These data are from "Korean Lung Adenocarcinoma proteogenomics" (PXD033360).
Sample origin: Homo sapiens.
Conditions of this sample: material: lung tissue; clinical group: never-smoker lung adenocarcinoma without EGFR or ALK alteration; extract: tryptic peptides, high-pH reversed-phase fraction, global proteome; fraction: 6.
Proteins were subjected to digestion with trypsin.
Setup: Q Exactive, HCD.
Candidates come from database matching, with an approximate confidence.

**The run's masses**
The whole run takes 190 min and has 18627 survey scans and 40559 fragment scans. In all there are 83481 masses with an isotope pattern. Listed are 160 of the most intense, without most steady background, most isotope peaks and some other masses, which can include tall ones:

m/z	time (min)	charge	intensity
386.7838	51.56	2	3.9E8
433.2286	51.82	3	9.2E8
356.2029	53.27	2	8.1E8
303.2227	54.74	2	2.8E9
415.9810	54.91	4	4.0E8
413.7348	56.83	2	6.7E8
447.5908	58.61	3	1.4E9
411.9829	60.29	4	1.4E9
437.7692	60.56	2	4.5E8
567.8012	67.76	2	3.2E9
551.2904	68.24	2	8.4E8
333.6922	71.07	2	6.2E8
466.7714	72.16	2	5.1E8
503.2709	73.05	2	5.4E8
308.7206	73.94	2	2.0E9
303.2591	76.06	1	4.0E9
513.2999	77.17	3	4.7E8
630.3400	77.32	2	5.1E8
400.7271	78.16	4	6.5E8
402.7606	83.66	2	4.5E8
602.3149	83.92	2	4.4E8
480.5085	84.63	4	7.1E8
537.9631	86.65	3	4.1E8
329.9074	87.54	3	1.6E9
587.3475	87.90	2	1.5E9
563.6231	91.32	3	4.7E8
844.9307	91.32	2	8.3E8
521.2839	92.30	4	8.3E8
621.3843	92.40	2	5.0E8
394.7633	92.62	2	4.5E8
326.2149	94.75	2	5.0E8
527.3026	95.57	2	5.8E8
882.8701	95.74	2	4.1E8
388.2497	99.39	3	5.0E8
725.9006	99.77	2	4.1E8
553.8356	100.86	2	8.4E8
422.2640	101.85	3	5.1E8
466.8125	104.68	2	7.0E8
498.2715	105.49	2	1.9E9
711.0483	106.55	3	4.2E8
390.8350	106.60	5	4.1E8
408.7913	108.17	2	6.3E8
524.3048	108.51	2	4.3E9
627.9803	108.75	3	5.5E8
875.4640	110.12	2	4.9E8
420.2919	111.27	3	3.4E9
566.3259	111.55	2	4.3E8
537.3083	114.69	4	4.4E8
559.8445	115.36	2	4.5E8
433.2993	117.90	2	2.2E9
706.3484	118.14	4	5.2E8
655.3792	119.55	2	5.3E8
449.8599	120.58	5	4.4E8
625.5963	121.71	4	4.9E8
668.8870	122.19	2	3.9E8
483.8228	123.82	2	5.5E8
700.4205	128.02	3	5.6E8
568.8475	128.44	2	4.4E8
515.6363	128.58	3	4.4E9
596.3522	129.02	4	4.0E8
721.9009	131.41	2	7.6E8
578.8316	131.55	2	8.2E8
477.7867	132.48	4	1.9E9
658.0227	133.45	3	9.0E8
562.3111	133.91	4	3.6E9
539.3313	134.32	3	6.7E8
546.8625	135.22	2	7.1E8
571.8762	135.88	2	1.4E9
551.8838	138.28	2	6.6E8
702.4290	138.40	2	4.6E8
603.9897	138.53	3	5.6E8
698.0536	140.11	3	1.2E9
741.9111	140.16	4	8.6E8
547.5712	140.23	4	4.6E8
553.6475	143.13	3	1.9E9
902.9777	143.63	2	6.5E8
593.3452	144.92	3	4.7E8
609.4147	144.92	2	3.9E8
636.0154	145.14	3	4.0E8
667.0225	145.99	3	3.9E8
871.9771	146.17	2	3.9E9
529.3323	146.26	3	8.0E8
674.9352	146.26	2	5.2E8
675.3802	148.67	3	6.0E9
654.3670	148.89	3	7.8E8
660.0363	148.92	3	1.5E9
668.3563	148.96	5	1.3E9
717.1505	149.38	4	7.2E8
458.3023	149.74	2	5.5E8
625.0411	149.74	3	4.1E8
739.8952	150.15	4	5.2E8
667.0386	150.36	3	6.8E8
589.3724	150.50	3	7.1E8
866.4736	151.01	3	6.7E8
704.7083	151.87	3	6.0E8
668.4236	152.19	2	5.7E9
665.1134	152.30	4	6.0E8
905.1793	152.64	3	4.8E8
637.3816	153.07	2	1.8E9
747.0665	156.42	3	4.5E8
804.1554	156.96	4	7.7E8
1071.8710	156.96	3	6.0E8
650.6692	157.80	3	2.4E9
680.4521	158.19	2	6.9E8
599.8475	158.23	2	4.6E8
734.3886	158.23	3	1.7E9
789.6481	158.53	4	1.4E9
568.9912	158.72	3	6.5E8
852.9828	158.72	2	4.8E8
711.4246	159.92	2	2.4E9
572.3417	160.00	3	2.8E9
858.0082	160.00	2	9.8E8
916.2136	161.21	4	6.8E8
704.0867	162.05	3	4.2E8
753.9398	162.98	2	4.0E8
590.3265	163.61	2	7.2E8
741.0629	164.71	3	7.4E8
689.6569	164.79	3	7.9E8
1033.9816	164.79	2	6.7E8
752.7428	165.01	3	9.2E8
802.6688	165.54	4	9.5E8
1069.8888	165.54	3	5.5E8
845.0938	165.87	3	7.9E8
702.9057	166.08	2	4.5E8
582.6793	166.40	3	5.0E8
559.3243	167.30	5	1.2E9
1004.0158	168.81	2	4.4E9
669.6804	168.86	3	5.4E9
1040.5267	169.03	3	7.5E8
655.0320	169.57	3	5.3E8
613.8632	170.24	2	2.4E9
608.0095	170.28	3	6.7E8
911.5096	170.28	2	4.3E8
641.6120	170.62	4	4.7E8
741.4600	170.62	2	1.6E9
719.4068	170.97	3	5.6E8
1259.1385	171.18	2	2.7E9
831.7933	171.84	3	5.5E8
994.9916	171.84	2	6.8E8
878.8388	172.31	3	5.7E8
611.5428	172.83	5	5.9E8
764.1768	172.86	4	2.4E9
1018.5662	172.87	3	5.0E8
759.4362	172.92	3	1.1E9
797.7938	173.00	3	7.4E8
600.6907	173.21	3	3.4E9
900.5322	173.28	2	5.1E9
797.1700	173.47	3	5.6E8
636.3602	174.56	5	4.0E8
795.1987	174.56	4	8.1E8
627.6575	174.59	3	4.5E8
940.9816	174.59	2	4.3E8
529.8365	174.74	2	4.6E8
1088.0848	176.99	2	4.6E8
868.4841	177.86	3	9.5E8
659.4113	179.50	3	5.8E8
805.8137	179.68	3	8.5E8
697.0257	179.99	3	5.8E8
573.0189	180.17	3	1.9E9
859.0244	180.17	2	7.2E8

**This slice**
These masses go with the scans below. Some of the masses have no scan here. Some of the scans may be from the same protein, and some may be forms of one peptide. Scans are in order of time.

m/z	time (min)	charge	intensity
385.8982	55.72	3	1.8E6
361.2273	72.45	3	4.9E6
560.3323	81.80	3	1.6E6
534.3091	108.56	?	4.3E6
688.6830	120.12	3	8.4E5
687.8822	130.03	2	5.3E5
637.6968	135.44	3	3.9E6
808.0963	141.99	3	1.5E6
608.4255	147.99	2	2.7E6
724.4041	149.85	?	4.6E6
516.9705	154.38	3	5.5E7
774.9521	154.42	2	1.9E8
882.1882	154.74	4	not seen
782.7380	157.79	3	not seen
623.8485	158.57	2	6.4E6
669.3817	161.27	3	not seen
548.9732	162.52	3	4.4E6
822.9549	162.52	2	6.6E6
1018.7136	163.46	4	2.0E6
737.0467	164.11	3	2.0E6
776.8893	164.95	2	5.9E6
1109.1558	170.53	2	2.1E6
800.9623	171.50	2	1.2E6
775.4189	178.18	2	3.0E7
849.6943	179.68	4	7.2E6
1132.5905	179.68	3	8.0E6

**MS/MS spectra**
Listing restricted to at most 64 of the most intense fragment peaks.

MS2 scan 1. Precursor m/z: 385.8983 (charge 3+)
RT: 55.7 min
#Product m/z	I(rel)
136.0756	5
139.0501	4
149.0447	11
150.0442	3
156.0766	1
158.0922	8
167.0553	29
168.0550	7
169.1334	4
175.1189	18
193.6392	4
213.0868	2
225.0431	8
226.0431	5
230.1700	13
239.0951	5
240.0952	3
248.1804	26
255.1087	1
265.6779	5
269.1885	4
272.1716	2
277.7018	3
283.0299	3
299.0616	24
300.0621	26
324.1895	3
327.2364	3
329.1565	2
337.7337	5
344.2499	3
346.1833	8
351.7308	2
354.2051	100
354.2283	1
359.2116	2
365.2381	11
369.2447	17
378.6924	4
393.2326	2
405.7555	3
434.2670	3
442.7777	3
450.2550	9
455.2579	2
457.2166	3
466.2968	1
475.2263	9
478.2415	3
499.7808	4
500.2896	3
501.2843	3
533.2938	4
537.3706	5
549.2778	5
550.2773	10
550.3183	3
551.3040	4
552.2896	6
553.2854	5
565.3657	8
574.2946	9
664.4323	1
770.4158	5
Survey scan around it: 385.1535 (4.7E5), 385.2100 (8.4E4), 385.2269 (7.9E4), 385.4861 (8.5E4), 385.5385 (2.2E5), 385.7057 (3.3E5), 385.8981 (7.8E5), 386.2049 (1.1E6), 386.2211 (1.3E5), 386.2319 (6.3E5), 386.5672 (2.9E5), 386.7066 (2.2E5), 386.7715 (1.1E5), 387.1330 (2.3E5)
Peptide call: (tmt)-RPVVEGNR - confident
From: Phospholipase D1 (PLD1, Q13393)
Assignments: 175.1189: y1 +R, 346.1833: y3 +GN, 475.2263: y4 +E, 574.2946: y5 +V, 770.4158: y7 +PV, 193.6392: b1^2 +(tmt)-R, 405.7555: b5^2, 434.2670: b6^2 +G, 158.0922: y1-NH3, 329.1565: y3-NH3, 457.2166: y4-H2O, 466.2968: b2-NH3, 565.3657: b3-NH3, 664.4323: b4-NH3, 230.1700: cleaved tag

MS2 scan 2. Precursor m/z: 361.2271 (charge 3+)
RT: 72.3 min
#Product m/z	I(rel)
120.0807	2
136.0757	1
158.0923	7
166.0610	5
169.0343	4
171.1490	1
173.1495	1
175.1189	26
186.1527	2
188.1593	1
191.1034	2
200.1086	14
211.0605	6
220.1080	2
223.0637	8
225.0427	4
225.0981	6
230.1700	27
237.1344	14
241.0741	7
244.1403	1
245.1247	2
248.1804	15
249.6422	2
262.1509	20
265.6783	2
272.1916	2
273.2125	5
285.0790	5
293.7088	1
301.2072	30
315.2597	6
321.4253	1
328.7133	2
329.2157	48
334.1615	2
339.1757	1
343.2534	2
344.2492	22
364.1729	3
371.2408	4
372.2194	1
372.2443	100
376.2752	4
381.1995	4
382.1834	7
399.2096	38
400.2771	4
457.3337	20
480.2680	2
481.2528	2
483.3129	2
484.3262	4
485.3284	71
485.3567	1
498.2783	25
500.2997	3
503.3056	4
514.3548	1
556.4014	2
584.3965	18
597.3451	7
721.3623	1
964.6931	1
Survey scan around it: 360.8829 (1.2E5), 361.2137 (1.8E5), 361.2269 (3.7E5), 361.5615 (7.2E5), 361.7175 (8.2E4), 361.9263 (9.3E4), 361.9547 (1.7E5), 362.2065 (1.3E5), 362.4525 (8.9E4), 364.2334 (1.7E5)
Peptide call: (tmt)-AAIVVHSR - confident
From: Long-chain fatty acid transport protein 4 (SLC27A4, Q6P1M0) (or a close relative)
Assignments: 175.1189: y1 +R, 262.1509: y2 +S, 399.2096: y3 +H, 200.1086: y3^2, 498.2783: y4 +V, 249.6422: y4^2, 597.3451: y5 +V, 301.2072: b1 +(tmt)-A, 372.2443: b2 +A, 485.3284: b3 +I, 584.3965: b4 +V, 158.0923: y1-NH3, 244.1403: y2-H2O, 245.1247: y2-NH3, 381.1995: y3-H2O, 382.1834: y3-NH3, 191.1034: y3-H2O^2, 480.2680: y4-H2O, 481.2528: y4-NH3, 273.2125: a1, 344.2492: a2, 457.3337: a3, 556.4014: a4, 225.0981: internal HS, 237.1344: internal VH, 230.1700: cleaved tag

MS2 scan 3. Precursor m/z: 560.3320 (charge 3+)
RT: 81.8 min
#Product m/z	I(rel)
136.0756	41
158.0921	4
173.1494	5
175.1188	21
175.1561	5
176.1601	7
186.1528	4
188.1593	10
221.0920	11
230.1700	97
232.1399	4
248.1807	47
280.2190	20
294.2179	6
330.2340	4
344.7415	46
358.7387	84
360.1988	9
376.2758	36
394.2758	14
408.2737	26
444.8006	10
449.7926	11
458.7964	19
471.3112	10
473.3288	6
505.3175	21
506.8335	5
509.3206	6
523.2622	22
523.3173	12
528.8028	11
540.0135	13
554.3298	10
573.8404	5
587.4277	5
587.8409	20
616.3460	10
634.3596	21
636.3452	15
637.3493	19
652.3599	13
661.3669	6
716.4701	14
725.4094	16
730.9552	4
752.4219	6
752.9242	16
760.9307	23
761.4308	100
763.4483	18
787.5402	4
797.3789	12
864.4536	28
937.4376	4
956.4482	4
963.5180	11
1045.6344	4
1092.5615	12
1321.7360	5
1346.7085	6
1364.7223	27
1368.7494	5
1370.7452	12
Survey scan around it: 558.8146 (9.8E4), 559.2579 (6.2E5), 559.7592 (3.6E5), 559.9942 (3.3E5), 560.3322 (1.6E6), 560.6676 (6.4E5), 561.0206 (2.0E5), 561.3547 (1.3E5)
Peptide call: (tmt)-K(tmt)EVTEEEK(tmt) - confident
From: Histone deacetylase 1 (HDAC1, Q13547)
Assignments: 376.2758: y1 +K(tmt), 505.3175: y2 +E, 634.3596: y3 +E, 864.4536: y5 +TE, 963.5180: y6 +V, 1092.5615: y7 +E, 587.4277: b1 +(tmt)-K(tmt), 294.2179: b1^2, 716.4701: b2 +E, 358.7387: b2^2, 408.2737: b3^2 +V, 458.7964: b4^2 +T, 1045.6344: b5 +E, 523.3173: b5^2, 587.8409: b6^2 +E, 652.3599: b7^2 +E, 616.3460: y3-H2O, 449.7926: b4-H2O^2, 787.5402: a3, 554.3298: p-H2O^3, 230.1700: cleaved tag

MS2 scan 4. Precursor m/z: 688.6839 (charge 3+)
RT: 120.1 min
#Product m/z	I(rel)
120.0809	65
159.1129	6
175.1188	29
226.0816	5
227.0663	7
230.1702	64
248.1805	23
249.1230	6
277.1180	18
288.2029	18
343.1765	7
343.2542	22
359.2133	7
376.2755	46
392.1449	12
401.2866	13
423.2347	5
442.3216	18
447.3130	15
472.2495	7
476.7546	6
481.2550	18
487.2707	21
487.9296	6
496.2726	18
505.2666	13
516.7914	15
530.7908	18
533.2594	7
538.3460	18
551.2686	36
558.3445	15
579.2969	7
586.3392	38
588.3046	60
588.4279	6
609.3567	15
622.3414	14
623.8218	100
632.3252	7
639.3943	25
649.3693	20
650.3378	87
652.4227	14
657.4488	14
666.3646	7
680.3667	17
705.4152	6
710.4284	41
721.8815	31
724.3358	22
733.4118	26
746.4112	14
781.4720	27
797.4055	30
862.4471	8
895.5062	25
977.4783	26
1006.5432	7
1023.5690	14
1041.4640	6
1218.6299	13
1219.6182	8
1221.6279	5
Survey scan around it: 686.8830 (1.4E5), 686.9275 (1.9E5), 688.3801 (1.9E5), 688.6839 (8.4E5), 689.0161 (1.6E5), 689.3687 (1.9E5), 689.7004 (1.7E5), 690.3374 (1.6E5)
Peptide call: (tmt)-M(ox)SSVFEDQNAATHLIR - confident
From: [Pyruvate dehydrogenase [acetyl-transferring]]-phosphatase 1, mitochondrial (PDP1, Q9P0J1)
Assignments: 175.1188: y1 +R, 288.2029: y2 +I, 401.2866: y3 +L, 538.3460: y4 +H, 639.3943: y5 +T, 710.4284: y6 +A, 781.4720: y7 +A, 895.5062: y8 +N, 1023.5690: y9 +Q, 505.2666: y13^3, 551.2686: b3 +(tmt)-M(ox)SS, 650.3378: b4 +V, 797.4055: b5 +F, 1006.5432: y9-NH3, 487.2707: b3-CH4SO, 533.2594: b3-H2O, 586.3392: b4-CH4SO, 632.3252: b4-H2O, 733.4118: b5-CH4SO, 862.4471: b6-CH4SO, 977.4783: b7-CH4SO, 622.3414: a4, 392.1449: internal FED, 423.2347: internal ATHL, 120.0809: Imm-F, 230.1702: cleaved tag

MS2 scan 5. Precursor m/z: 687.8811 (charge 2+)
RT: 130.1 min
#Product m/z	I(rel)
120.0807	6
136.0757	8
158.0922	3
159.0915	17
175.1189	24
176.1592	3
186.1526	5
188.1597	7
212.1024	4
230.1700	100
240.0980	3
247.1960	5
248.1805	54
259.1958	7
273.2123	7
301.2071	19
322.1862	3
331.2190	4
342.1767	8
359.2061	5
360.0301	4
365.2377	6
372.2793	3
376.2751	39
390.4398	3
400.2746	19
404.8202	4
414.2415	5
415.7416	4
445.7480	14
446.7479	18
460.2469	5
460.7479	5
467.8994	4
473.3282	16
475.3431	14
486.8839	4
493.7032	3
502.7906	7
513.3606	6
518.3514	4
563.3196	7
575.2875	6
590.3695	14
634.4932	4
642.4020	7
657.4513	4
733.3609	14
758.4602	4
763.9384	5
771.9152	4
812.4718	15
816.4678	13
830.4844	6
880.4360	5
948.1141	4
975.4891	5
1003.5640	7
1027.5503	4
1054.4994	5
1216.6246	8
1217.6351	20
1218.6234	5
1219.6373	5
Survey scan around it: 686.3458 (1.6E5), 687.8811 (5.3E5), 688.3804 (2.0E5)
Peptide call: (tmt)-AVLESTWPSR - confident
From: C-myc promoter-binding protein (DENND4A, Q7Z401)
Assignments: 175.1189: y1 +R, 359.2061: y3 +PS, 733.3609: y6 +STW, 975.4891: y8 +LE, 301.2071: b1 +(tmt)-A, 400.2746: b2 +V, 513.3606: b3 +L, 642.4020: b4 +E, 830.4844: b6 +ST, 158.0922: y1-NH3, 342.1767: y3-NH3, 812.4718: b6-H2O, 273.2123: a1, 372.2793: a2, 159.0915: Imm-W, 230.1700: cleaved tag

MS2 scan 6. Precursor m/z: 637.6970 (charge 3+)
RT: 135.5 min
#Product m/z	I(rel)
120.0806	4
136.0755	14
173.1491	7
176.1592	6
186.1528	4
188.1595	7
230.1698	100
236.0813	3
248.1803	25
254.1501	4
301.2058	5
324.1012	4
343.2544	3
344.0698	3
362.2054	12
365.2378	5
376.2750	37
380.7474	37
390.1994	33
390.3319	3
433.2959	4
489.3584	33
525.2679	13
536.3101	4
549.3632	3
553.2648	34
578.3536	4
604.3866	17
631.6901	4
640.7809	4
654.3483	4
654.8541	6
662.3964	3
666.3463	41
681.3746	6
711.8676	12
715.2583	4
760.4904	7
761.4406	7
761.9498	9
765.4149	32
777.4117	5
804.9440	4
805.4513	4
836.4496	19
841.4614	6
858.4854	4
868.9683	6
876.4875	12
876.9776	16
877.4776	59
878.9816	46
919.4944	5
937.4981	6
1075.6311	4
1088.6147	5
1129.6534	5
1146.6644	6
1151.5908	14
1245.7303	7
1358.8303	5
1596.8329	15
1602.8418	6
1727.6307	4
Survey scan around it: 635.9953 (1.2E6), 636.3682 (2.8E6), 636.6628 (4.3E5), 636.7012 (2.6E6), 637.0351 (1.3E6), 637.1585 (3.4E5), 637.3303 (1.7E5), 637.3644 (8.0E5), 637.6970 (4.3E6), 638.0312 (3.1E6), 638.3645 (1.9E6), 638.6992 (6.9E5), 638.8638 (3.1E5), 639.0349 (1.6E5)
Peptide call: (tmt)-C(cam)YIVATVDRDLK(tmt) - confident
From: rRNA-processing protein FCF1 homolog (FCF1, Q9Y324)
Assignments: 376.2750: y1 +K(tmt), 489.3584: y2 +L, 604.3866: y3 +D, 760.4904: y4 +R, 380.7474: y4^2, 1075.6311: y7 +TVD, 1146.6644: y8 +A, 1245.7303: y9 +V, 1358.8303: y10 +I, 761.4406: y11^2 +Y, 390.1994: b1 +(tmt)-C(cam), 553.2648: b2 +Y, 666.3463: b3 +I, 765.4149: b4 +V, 836.4496: b5 +A, 937.4981: b6 +T, 1151.5908: b8 +VD, 654.3483: b9^2 +R, 711.8676: b10^2 +D, 858.4854: y5-NH3, 1129.6534: y8-NH3, 919.4944: b6-H2O, 362.2054: a1, 525.2679: a2, 631.6901: p-H2O^3, 136.0755: Imm-Y, 230.1698: cleaved tag, 654.8541: b9^2 M+1

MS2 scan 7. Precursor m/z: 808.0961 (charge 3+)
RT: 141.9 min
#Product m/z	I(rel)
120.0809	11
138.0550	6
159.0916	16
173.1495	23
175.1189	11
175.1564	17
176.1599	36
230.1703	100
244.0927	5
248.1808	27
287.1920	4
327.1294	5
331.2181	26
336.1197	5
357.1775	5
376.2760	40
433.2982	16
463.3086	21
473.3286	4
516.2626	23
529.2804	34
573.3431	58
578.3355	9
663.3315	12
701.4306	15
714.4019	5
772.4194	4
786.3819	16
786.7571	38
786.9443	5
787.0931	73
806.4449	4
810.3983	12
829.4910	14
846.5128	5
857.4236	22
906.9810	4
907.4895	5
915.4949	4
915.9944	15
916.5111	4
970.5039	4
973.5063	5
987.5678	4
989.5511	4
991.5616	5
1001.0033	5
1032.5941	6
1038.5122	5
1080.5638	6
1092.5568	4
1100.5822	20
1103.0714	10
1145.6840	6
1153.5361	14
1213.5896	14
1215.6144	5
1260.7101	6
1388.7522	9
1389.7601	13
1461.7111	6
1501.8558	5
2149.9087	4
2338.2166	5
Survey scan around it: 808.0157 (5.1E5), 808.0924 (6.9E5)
Peptide call: (tmt)-M(ox)TDQEAIQDLWQWRK(tmt) - fairly confident
From: Nucleophosmin (NPM1, P06748)
Assignments: 376.2760: y1 +K(tmt), 846.5128: y4 +QWR, 1032.5941: y5 +W, 1145.6840: y6 +L, 573.3431: y6^2, 1260.7101: y7 +D, 1388.7522: y8 +Q, 1501.8558: y9 +I, 786.9443: y10^2 +A, 915.4949: y12^2 +QE, 701.4306: y3-NH3, 829.4910: y4-NH3, 906.9810: y12-NH3^2, 529.2804: b3-CH4SO, 786.3819: b5-CH4SO, 857.4236: b6-CH4SO, 970.5039: b7-CH4SO, 1213.5896: b9-CH4SO, 786.7571: p-CH4SO^3, 357.1775: internal IQD, 159.0916: Imm-W, 230.1703: cleaved tag, 787.0931: p-CH4SO^3 M+1, 907.4895: y12-NH3^2 M+1, 1389.7601: y8 M+1

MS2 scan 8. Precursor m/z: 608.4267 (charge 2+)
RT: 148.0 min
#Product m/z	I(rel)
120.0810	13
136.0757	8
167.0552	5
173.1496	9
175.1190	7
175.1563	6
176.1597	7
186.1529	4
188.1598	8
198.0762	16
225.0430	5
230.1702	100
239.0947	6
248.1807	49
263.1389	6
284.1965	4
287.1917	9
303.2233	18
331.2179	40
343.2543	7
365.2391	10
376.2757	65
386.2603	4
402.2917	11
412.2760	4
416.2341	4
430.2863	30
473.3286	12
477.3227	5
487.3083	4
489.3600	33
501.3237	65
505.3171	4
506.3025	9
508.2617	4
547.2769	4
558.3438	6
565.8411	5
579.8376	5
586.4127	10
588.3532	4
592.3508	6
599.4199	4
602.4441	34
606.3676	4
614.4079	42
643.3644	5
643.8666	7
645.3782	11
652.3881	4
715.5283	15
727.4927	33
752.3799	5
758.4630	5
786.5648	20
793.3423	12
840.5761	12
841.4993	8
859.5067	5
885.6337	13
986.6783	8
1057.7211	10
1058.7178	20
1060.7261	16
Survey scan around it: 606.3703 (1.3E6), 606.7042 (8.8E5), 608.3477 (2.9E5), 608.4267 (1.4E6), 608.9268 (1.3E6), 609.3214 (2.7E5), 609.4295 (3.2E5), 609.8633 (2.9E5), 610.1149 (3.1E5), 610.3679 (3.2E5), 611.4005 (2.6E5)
Peptide call: (tmt)-TVAILLK(tmt) - confident
From: Receptor-type tyrosine-protein phosphatase gamma (PTPRG, P23470)
Assignments: 376.2757: y1 +K(tmt), 489.3600: y2 +L, 602.4441: y3 +L, 715.5283: y4 +I, 786.5648: y5 +A, 885.6337: y6 +V, 331.2179: b1 +(tmt)-T, 430.2863: b2 +V, 501.3237: b3 +A, 614.4079: b4 +I, 727.4927: b5 +L, 840.5761: b6 +L, 412.2760: b2-H2O, 303.2233: a1, 402.2917: a2, 473.3286: a3, 586.4127: a4, 599.4199: p-H2O^2, 284.1965: internal VAI, 230.1702: cleaved tag

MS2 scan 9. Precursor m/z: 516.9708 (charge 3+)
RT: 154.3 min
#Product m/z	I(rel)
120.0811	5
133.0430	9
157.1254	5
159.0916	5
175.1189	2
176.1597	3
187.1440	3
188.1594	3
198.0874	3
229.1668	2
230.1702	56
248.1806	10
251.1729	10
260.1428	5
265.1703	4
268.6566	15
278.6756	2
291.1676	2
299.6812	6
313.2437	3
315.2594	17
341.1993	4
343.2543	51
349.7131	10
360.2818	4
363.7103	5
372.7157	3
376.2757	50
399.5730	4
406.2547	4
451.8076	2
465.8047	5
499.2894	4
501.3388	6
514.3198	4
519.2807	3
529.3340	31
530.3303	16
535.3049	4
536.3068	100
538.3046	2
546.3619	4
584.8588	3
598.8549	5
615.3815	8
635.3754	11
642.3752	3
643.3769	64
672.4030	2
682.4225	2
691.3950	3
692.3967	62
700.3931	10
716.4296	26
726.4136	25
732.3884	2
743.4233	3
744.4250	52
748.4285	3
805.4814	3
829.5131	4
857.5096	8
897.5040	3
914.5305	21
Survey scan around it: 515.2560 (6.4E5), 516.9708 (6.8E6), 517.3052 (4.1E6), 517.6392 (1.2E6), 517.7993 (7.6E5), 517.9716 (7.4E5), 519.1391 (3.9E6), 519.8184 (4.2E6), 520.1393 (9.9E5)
Peptide call: (tmt)-LWNTLGVC(cam)K(tmt) - confident
From: Small ribosomal subunit protein RACK1 (RACK1, P63244)
Assignments: 376.2757: y1 +K(tmt), 536.3068: y2 +C(cam), 268.6566: y2^2, 635.3754: y3 +V, 692.3967: y4 +G, 805.4814: y5 +L, 343.2543: b1 +(tmt)-L, 529.3340: b2 +W, 643.3769: b3 +N, 744.4250: b4 +T, 857.5096: b5 +L, 914.5305: b6 +G, 519.2807: y2-NH3, 260.1428: y2-NH3^2, 726.4136: b4-H2O, 897.5040: b6-NH3, 315.2594: a1, 501.3388: a2, 615.3815: a3, 716.4296: a4, 829.5131: a5, 133.0430: Imm-C(cam), 159.0916: Imm-W, 230.1702: cleaved tag

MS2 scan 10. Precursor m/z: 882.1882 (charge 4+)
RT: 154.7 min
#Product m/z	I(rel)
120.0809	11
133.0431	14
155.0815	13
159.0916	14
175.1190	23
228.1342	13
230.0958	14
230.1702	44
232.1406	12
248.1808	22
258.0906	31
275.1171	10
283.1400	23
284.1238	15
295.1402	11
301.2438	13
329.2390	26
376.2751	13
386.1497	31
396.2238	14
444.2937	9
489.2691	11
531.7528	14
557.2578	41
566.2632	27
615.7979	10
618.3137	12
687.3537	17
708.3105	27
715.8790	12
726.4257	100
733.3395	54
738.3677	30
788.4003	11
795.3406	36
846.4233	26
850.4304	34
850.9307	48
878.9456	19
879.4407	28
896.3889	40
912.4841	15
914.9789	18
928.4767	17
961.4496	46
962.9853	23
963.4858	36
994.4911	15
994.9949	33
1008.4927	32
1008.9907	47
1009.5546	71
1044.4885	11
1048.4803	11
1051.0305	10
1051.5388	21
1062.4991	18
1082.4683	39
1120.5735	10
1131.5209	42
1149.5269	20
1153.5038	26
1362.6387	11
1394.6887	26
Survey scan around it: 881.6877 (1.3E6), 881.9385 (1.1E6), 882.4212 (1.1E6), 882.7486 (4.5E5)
Peptide call: (tmt)-VNEDTMELIRGPDGVC(cam)IPC(cam)QPGEPGQLVGR with an M+3 precursor - confident
From: Long-chain fatty acid transport protein 4 (SLC27A4, Q6P1M0)
Assignments: 175.1190: y1 +R, 232.1406: y2 +G, 444.2937: y4 +LV, 726.4257: y7 +PGQ, 912.4841: y9 +GE, 1394.6887: y13, 329.2390: b1 +(tmt)-V, 687.3537: b4 +NED, 788.4003: b5 +T, 1048.4803: b7 +ME, 715.8790: b10^2 +LIR, 850.4304: b13^2 +GPD, 878.9456: b14^2 +G, 928.4767: b15^2 +V, 1008.4927: b16^2 +C(cam), 1120.5735: y11-NH3, 961.4496: y18-NH3^2, 301.2438: a1, 283.1400: internal QPG, 284.1238: internal PGE, 386.1497: internal PC(cam)Q, 396.2238: internal PGQL, 133.0431: Imm-C(cam), 230.1702: cleaved tag, 850.9307: b13^2 M+1, 879.4407: b14^2 M+1, 1008.9907: b16^2 M+1

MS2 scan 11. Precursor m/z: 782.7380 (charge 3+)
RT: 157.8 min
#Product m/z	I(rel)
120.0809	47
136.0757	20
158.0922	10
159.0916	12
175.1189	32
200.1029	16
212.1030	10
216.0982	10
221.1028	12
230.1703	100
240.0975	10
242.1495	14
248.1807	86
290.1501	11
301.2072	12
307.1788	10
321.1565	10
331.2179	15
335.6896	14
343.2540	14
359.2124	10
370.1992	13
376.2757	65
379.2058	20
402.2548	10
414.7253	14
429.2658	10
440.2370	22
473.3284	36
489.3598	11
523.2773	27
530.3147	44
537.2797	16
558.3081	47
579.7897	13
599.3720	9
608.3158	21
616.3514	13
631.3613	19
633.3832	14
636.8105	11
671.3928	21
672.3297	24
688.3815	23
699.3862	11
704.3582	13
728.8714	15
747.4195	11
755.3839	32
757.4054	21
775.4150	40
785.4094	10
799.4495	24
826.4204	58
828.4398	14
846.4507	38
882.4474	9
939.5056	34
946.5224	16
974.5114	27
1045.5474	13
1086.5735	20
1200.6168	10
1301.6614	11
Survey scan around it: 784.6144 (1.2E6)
Peptide call: (tmt)-TAQTGSAQATNFIAFAAQYR - confident
From: Mucin-4 (MUC4, Q99102)
Assignments: 175.1189: y1 +R, 537.2797: y4 +AQY, 608.3158: y5 +A, 755.3839: y6 +F, 826.4204: y7 +A, 939.5056: y8 +I, 1086.5735: y9 +F, 1200.6168: y10 +N, 1301.6614: y11 +T, 331.2179: b1 +(tmt)-T, 402.2548: b2 +A, 530.3147: b3 +Q, 631.3613: b4 +T, 688.3815: b5 +G, 775.4150: b6 +S, 846.4507: b7 +A, 974.5114: b8 +Q, 1045.5474: b9 +A, 158.0922: y1-NH3, 321.1565: y2-NH3, 757.4054: b6-H2O, 828.4398: b7-H2O, 747.4195: a6, 946.5224: a8, 200.1029: internal AQ, 216.0982: internal TN, 290.1501: internal AFA, 120.0809: Imm-F, 136.0757: Imm-Y, 230.1703: cleaved tag

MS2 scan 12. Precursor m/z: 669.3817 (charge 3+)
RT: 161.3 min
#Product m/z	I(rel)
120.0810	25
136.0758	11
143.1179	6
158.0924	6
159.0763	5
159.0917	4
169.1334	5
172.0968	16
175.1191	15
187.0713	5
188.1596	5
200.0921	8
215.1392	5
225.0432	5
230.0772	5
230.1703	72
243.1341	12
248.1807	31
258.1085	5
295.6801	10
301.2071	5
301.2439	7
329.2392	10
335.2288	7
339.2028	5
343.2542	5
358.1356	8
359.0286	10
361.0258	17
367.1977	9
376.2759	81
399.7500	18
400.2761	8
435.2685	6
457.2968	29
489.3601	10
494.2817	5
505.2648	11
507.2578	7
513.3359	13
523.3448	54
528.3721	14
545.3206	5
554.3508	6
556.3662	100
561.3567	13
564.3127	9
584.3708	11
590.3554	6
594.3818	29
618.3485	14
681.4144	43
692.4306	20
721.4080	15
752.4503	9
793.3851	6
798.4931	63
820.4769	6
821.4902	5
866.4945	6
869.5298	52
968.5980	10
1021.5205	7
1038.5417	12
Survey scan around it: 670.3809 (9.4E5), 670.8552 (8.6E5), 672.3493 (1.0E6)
Peptide call: (tmt)-VAGVIEAVGDNASAFK(tmt) - confident
From: Quinone oxidoreductase (CRYZ, Q08257)
Assignments: 376.2759: y1 +K(tmt), 523.3448: y2 +F, 594.3818: y3 +A, 681.4144: y4 +S, 752.4503: y5 +A, 866.4945: y6 +N, 1038.5417: y8 +GD, 329.2392: b1 +(tmt)-V, 400.2761: b2 +A, 457.2968: b3 +G, 556.3662: b4 +V, 798.4931: b6 +IE, 869.5298: b7 +A, 968.5980: b8 +V, 1021.5205: y8-NH3, 301.2439: a1, 528.3721: a4, 159.0763: internal AS, 215.1392: internal IE-CO, 230.0772: internal DN, 243.1341: internal IE, 358.1356: internal GDNA, 120.0810: Imm-F, 230.1703: cleaved tag

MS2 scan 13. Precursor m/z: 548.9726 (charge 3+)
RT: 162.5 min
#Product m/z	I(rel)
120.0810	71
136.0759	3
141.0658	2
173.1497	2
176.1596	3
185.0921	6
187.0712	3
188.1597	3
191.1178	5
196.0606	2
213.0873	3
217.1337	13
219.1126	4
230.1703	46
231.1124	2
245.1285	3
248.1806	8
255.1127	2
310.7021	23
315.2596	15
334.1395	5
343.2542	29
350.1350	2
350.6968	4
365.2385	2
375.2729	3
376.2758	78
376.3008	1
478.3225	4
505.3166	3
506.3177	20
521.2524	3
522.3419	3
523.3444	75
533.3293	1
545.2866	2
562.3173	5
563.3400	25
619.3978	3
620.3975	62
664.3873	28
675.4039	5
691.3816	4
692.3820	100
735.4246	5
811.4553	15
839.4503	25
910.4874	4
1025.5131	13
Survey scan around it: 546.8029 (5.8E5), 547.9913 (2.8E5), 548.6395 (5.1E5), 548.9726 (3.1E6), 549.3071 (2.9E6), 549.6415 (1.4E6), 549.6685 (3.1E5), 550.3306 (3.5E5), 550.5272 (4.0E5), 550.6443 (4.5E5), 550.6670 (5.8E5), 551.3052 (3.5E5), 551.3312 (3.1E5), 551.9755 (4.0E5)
Peptide call: (tmt)-LYGEFADPFK(tmt) - confident
From: Nuclear pore complex protein Nup155 (NUP155, O75694)
Assignments: 376.2758: y1 +K(tmt), 523.3444: y2 +F, 620.3975: y3 +P, 310.7021: y3^2, 735.4246: y4 +D, 343.2542: b1 +(tmt)-L, 506.3177: b2 +Y, 563.3400: b3 +G, 692.3820: b4 +E, 839.4503: b5 +F, 910.4874: b6 +A, 1025.5131: b7 +D, 315.2596: a1, 478.3225: a2, 664.3873: a4, 811.4553: a5, 185.0921: internal DP-CO, 187.0712: internal GE, 191.1178: internal FA-CO, 213.0873: internal DP, 217.1337: internal PF-CO, 219.1126: internal FA, 245.1285: internal PF, 334.1395: internal GEF, 350.1350: internal YGE, 120.0810: Imm-F, 136.0759: Imm-Y, 230.1703: cleaved tag

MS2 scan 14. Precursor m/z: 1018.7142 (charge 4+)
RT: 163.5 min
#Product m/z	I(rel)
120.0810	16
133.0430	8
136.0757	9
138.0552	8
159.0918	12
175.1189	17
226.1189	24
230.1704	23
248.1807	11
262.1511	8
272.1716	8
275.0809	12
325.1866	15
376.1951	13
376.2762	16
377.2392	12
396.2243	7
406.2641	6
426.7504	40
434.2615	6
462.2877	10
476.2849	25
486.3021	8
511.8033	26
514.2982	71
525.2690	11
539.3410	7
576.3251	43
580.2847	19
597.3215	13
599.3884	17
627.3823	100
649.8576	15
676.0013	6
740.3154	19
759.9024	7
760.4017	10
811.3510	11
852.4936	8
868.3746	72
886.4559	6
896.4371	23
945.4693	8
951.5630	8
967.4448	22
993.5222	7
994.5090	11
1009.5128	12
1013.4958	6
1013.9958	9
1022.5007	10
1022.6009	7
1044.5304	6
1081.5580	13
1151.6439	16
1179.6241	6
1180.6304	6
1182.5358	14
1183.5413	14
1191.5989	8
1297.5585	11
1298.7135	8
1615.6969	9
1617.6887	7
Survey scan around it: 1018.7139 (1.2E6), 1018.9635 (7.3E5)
Peptide call: (tmt)-FHIPQVAEFYGATEC(cam)NC(cam)SLGNFDSQVGAC(cam)GFNSR with an M+3 precursor - fairly confident
From: Long-chain fatty acid transport protein 4 (SLC27A4, Q6P1M0)
Assignments: 175.1189: y1 +R, 262.1511: y2 +S, 376.1951: y3 +N, 580.2847: y5 +GF, 740.3154: y6 +C(cam), 811.3510: y7 +A, 868.3746: y8 +G, 967.4448: y9 +V, 1182.5358: y11 +SQ, 1297.5585: y12 +D, 1615.6969: y15 +GNF, 377.2392: b1 +(tmt)-F, 514.2982: b2 +H, 627.3823: b3 +I, 852.4936: b5 +PQ, 426.7504: b5^2, 951.5630: b6 +V, 476.2849: b6^2, 1022.6009: b7 +A, 511.8033: b7^2, 1151.6439: b8 +E, 576.3251: b8^2, 1298.7135: b9 +F, 649.8576: b9^2, 759.9024: b11^2 +YG, 486.3021: a2, 599.3884: a3, 226.1189: internal PQ, 275.0809: internal C(cam)N, 325.1866: internal PQV, 396.2243: internal PQVA, 525.2690: internal PQVAE, 120.0810: Imm-F, 133.0430: Imm-C(cam), 136.0757: Imm-Y, 230.1704: cleaved tag, 760.4017: b11^2 M+1, 1183.5413: y11 M+1

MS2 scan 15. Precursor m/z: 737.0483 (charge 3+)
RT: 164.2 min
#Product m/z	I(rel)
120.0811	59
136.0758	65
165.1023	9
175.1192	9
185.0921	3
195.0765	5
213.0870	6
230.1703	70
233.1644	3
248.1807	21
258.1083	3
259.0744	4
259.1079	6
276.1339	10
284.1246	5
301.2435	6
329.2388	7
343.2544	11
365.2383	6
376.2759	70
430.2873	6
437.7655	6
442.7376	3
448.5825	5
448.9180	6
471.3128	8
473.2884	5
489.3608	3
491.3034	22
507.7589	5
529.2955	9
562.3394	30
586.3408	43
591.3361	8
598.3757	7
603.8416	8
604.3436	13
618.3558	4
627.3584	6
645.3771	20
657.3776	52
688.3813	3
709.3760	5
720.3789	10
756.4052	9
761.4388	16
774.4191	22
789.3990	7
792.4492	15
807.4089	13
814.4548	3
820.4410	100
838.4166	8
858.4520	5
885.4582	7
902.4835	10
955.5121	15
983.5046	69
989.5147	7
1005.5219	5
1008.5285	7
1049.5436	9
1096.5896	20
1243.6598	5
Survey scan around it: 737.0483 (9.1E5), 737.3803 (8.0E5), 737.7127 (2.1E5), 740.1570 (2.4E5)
Peptide call: (tmt)-LQDAYYIFQEM(ox)ADK(tmt) - confident
From: Coatomer subunit epsilon (COPE, O14579)
Assignments: 376.2759: y1 +K(tmt), 491.3034: y2 +D, 562.3394: y3 +A, 709.3760: y4 +M(ox), 838.4166: y5 +E, 343.2544: b1 +(tmt)-L, 471.3128: b2 +Q, 586.3408: b3 +D, 657.3776: b4 +A, 820.4410: b5 +Y, 983.5046: b6 +Y, 1096.5896: b7 +I, 1243.6598: b8 +F, 473.2884: y2-H2O, 645.3771: y4-CH4SO, 774.4191: y5-CH4SO, 902.4835: y6-CH4SO, 1049.5436: y7-CH4SO, 792.4492: a5, 955.5121: a6, 258.1083: internal QE, 276.1339: internal FQ, 120.0811: Imm-F, 136.0758: Imm-Y, 230.1703: cleaved tag

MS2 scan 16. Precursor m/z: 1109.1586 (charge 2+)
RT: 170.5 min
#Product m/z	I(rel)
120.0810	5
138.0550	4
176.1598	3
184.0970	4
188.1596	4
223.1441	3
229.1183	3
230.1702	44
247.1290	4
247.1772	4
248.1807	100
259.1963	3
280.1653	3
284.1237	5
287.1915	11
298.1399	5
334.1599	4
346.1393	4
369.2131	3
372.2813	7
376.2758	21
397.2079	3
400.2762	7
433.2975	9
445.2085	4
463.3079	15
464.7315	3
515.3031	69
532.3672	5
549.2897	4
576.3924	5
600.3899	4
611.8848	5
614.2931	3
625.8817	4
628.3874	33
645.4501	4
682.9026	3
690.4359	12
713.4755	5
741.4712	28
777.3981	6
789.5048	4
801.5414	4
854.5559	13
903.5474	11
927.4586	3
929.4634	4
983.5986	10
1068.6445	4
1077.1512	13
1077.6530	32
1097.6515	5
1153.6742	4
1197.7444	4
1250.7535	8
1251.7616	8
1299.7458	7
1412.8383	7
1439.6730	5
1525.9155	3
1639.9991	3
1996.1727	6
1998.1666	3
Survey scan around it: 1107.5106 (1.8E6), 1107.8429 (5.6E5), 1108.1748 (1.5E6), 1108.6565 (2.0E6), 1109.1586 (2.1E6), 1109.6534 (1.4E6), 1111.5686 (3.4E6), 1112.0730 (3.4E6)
Peptide call: (tmt)-GIDIIIEM(ox)LANVNLSK(tmt) - fairly confident
From: Quinone oxidoreductase (CRYZ, Q08257)
Assignments: 376.2758: y1 +K(tmt), 463.3079: y2 +S, 576.3924: y3 +L, 690.4359: y4 +N, 789.5048: y5 +V, 903.5474: y6 +N, 287.1915: b1 +(tmt)-G, 400.2762: b2 +I, 515.3031: b3 +D, 628.3874: b4 +I, 741.4712: b5 +I, 854.5559: b6 +I, 983.5986: b7 +E, 1299.7458: y10-CH4SO, 1412.8383: y11-CH4SO, 1525.9155: y12-CH4SO, 1250.7535: b10-CH4SO, 259.1963: a1, 372.2813: a2, 600.3899: a4, 713.4755: a5, 1077.1512: p-CH4SO^2, 230.1702: cleaved tag, 1077.6530: p-CH4SO^2 M+1, 1251.7616: b10-CH4SO M+1

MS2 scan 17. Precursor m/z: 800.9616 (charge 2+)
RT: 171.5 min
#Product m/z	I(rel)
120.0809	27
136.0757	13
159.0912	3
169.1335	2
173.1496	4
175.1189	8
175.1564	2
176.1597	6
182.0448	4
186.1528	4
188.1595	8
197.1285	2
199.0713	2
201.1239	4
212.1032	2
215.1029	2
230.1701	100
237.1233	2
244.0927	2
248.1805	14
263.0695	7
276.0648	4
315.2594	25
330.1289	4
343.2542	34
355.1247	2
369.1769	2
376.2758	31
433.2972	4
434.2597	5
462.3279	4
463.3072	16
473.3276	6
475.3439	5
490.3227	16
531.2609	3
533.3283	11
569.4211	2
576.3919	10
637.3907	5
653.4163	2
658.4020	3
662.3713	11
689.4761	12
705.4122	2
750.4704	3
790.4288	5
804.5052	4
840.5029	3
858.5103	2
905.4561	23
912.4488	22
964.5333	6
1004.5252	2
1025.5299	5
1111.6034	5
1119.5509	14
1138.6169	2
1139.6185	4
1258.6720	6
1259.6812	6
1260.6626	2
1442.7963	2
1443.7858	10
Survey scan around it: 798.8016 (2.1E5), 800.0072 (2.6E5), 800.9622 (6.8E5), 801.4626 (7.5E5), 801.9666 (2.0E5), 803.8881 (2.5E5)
Peptide call: (tmt)-IFFC(cam)DILSK(tmt) - confident
From: Ubiquitin-protein ligase E3B (UBE3B, Q7Z3V4)
Assignments: 376.2758: y1 +K(tmt), 463.3072: y2 +S, 576.3919: y3 +L, 689.4761: y4 +I, 804.5052: y5 +D, 964.5333: y6 +C(cam), 1111.6034: y7 +F, 1258.6720: y8 +F, 343.2542: b1 +(tmt)-I, 490.3227: b2 +F, 637.3907: b3 +F, 912.4488: b5 +C(cam)D, 1025.5299: b6 +I, 1138.6169: b7 +L, 315.2594: a1, 462.3279: a2, 201.1239: internal LS, 276.0648: internal C(cam)D, 120.0809: Imm-F, 230.1701: cleaved tag, 1259.6812: y8 M+1

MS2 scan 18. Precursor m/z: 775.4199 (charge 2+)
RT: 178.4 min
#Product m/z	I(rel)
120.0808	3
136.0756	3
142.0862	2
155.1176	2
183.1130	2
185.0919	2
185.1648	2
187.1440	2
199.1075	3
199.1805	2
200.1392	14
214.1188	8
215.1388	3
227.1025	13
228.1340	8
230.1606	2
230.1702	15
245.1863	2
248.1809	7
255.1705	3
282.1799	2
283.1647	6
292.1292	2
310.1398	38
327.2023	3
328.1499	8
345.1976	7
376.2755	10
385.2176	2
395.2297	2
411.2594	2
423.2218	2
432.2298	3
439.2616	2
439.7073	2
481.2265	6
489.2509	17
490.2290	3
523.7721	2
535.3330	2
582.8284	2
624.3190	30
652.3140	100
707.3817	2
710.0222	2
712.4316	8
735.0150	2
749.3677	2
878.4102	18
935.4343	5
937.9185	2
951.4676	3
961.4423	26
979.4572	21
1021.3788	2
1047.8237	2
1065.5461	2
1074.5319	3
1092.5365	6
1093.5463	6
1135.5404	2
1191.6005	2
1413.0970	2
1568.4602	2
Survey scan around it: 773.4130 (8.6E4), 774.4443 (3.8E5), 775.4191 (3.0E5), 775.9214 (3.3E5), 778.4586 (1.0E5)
Peptide call: (tmt)-DSGYPETLVNLI - confident
From: Coatomer subunit epsilon (COPE, O14579)
Assignments: 245.1863: y2 +LI, 345.1976: b1 +(tmt)-D, 432.2298: b2 +S, 489.2509: b3 +G, 652.3140: b4 +Y, 749.3677: b5 +P, 878.4102: b6 +E, 979.4572: b7 +T, 1092.5365: b8 +L, 1191.6005: b9 +V, 961.4423: b7-H2O, 1074.5319: b8-H2O, 624.3190: a4, 951.4676: a7, 187.1440: internal TL-CO, 199.1075: internal PE-CO, 200.1392: internal NL-CO, 214.1188: internal VN, 215.1388: internal TL, 227.1025: internal PE, 228.1340: internal NL, 310.1398: internal PET-H2O, 327.2023: internal LVN, 328.1499: internal PET, 136.0756: Imm-Y, 230.1702: cleaved tag, 1093.5463: b8 M+1

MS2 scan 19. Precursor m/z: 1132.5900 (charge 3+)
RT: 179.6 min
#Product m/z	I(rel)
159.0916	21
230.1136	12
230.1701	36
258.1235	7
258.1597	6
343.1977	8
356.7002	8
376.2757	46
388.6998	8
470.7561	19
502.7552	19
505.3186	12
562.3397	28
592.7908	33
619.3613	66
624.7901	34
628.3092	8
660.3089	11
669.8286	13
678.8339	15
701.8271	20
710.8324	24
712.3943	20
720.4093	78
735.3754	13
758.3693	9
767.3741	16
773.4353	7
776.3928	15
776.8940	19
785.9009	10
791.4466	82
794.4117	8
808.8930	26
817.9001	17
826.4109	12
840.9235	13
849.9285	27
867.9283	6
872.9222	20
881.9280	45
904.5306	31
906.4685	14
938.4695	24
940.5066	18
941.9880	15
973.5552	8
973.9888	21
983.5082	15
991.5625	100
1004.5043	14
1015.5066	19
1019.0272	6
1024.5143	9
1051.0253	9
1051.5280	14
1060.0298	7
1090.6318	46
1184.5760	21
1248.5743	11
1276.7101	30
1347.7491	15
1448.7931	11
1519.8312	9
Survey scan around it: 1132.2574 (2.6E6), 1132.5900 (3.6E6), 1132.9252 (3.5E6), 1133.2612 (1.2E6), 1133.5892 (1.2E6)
Peptide call: (tmt)-RM(ox)QDLDEDATLTQLATAWVSLATGGEK(tmt) with an M+1 precursor - confident
From: Coatomer subunit epsilon (COPE, O14579)
Assignments: 376.2757: y1 +K(tmt), 505.3186: y2 +E, 562.3397: y3 +G, 619.3613: y4 +G, 720.4093: y5 +T, 791.4466: y6 +A, 904.5306: y7 +L, 991.5625: y8 +S, 1090.6318: y9 +V, 1276.7101: y10 +W, 1347.7491: y11 +A, 1448.7931: y12 +T, 1519.8312: y13 +A, 776.3928: b4, 388.6998: b4^2, 1004.5043: b6 +LD, 502.7552: b6^2, 1248.5743: b8 +ED, 624.7901: b8^2, 660.3089: b9^2 +A, 710.8324: b10^2 +T, 767.3741: b11^2 +L, 817.9001: b12^2 +T, 881.9280: b13^2 +Q, 938.4695: b14^2 +L, 973.9888: b15^2 +A, 1024.5143: b16^2 +T, 1060.0298: b17^2 +A, 773.4353: y6-H2O, 973.5552: y8-H2O, 712.3943: b4-CH4SO, 940.5066: b6-CH4SO, 1184.5760: b8-CH4SO, 701.8271: b10-H2O^2, 808.8930: b12-H2O^2, 872.9222: b13-H2O^2, 1015.5066: b16-H2O^2, 1051.0253: b17-H2O^2, 230.1136: internal TQ, 258.1235: internal AW, 343.1977: internal LTQ, 159.0916: Imm-W, 230.1701: cleaved tag, 1051.5280: b17-H2O^2 M+1

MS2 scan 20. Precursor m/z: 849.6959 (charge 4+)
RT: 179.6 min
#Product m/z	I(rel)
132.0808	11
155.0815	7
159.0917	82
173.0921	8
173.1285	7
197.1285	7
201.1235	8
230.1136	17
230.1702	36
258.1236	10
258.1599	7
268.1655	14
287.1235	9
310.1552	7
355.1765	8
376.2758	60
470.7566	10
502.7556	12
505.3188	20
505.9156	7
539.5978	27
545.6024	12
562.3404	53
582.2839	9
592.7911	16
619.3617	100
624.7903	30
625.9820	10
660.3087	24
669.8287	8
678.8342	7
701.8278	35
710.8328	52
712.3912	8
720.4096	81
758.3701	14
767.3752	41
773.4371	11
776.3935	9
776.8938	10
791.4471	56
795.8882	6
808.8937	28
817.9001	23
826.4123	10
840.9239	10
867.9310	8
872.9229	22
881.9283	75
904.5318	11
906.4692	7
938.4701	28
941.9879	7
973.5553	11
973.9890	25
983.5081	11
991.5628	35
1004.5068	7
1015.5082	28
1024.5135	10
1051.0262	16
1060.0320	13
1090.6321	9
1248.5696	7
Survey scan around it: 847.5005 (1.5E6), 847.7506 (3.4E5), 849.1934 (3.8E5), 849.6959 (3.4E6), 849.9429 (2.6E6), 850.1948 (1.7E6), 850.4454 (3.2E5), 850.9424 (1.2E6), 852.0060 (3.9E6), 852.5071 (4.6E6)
Peptide call: (tmt)-RM(ox)QDLDEDATLTQLATAWVSLATGGEK(tmt) with an M+1 precursor - confident
From: Coatomer subunit epsilon (COPE, O14579)
Assignments: 376.2758: y1 +K(tmt), 505.3188: y2 +E, 562.3404: y3 +G, 619.3617: y4 +G, 720.4096: y5 +T, 791.4471: y6 +A, 904.5318: y7 +L, 991.5628: y8 +S, 1090.6321: y9 +V, 776.3935: b4, 1004.5068: b6 +LD, 502.7556: b6^2, 1248.5696: b8 +ED, 624.7903: b8^2, 660.3087: b9^2 +A, 710.8328: b10^2 +T, 767.3752: b11^2 +L, 817.9001: b12^2 +T, 881.9283: b13^2 +Q, 938.4701: b14^2 +L, 973.9890: b15^2 +A, 1024.5135: b16^2 +T, 1060.0320: b17^2 +A, 773.4371: y6-H2O, 973.5553: y8-H2O, 712.3912: b4-CH4SO, 701.8278: b10-H2O^2, 808.8937: b12-H2O^2, 872.9229: b13-H2O^2, 1015.5082: b16-H2O^2, 1051.0262: b17-H2O^2, 155.0815: internal AT-H2O, 173.0921: internal AT, 173.1285: internal SL-CO, 201.1235: internal SL, 230.1136: internal TQ, 258.1236: internal AW, 159.0917: Imm-W, 230.1702: cleaved tag

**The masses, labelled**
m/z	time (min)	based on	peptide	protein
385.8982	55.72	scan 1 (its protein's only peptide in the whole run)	(tmt)-RPVVEGNR	PLD1 (rests on one peptide)
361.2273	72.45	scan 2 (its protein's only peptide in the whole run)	(tmt)-AAIVVHSR	SLC27A4 (or a close relative) (rests on one peptide)
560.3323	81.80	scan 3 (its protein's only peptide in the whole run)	(tmt)-K(tmt)EVTEEEK(tmt)	HDAC1 (rests on one peptide)
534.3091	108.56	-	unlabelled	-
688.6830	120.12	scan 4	(tmt)-M(ox)SSVFEDQNAATHLIR	PDP1
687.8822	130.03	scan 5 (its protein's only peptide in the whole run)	(tmt)-AVLESTWPSR	DENND4A (rests on one peptide)
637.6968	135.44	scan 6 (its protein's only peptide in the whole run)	(tmt)-C(cam)YIVATVDRDLK(tmt)	FCF1 (rests on one peptide)
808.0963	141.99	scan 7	(tmt)-M(ox)TDQEAIQDLWQWRK(tmt)	NPM1
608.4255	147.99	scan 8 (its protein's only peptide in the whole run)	(tmt)-TVAILLK(tmt)	PTPRG (rests on one peptide)
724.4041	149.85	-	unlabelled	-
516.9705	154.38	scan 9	(tmt)-LWNTLGVC(cam)K(tmt)	RACK1
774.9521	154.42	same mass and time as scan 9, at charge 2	(tmt)-LWNTLGVC(cam)K(tmt)	RACK1
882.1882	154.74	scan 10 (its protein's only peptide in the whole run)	(tmt)-VNEDTMELIRGPDGVC(cam)IPC(cam)QPGEPGQLVGR with an M+3 precursor	SLC27A4 (rests on one peptide)
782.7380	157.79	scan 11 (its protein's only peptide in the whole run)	(tmt)-TAQTGSAQATNFIAFAAQYR	MUC4 (rests on one peptide)
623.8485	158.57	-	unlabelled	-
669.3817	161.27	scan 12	(tmt)-VAGVIEAVGDNASAFK(tmt)	CRYZ
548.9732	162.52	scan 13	(tmt)-LYGEFADPFK(tmt)	NUP155
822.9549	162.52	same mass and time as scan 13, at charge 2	(tmt)-LYGEFADPFK(tmt)	NUP155
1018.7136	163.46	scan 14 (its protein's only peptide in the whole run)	(tmt)-FHIPQVAEFYGATEC(cam)NC(cam)SLGNFDSQVGAC(cam)GFNSR with an M+3 precursor	SLC27A4 (rests on one peptide)
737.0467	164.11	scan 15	(tmt)-LQDAYYIFQEM(ox)ADK(tmt)	COPE
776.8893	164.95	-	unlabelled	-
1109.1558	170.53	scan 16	(tmt)-GIDIIIEM(ox)LANVNLSK(tmt)	CRYZ
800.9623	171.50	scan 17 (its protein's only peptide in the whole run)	(tmt)-IFFC(cam)DILSK(tmt)	UBE3B (rests on one peptide)
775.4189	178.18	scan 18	(tmt)-DSGYPETLVNLI	COPE
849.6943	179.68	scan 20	(tmt)-RM(ox)QDLDEDATLTQLATAWVSLATGGEK(tmt) with an M+1 precursor	COPE
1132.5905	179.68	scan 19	(tmt)-RM(ox)QDLDEDATLTQLATAWVSLATGGEK(tmt) with an M+1 precursor	COPE

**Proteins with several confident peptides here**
- Scans 2, 10 and 14: 3 peptides of Long-chain fatty acid transport protein 4 (SLC27A4, Q6P1M0). These scans cover residues 255-262, 375-408 and 421-450 of its 643 residues. 1 of the peptides could also come from a close relative.
- Scans 12 and 16: 2 peptides of Quinone oxidoreductase (CRYZ, Q08257). These scans cover residues 73-88 and 217-232 of its 329 residues.
- Scans 15, 18, 19 and 20: 3 peptides of Coatomer subunit epsilon (COPE, O14579). These scans cover residues 171-211 and 246-257 of its 308 residues.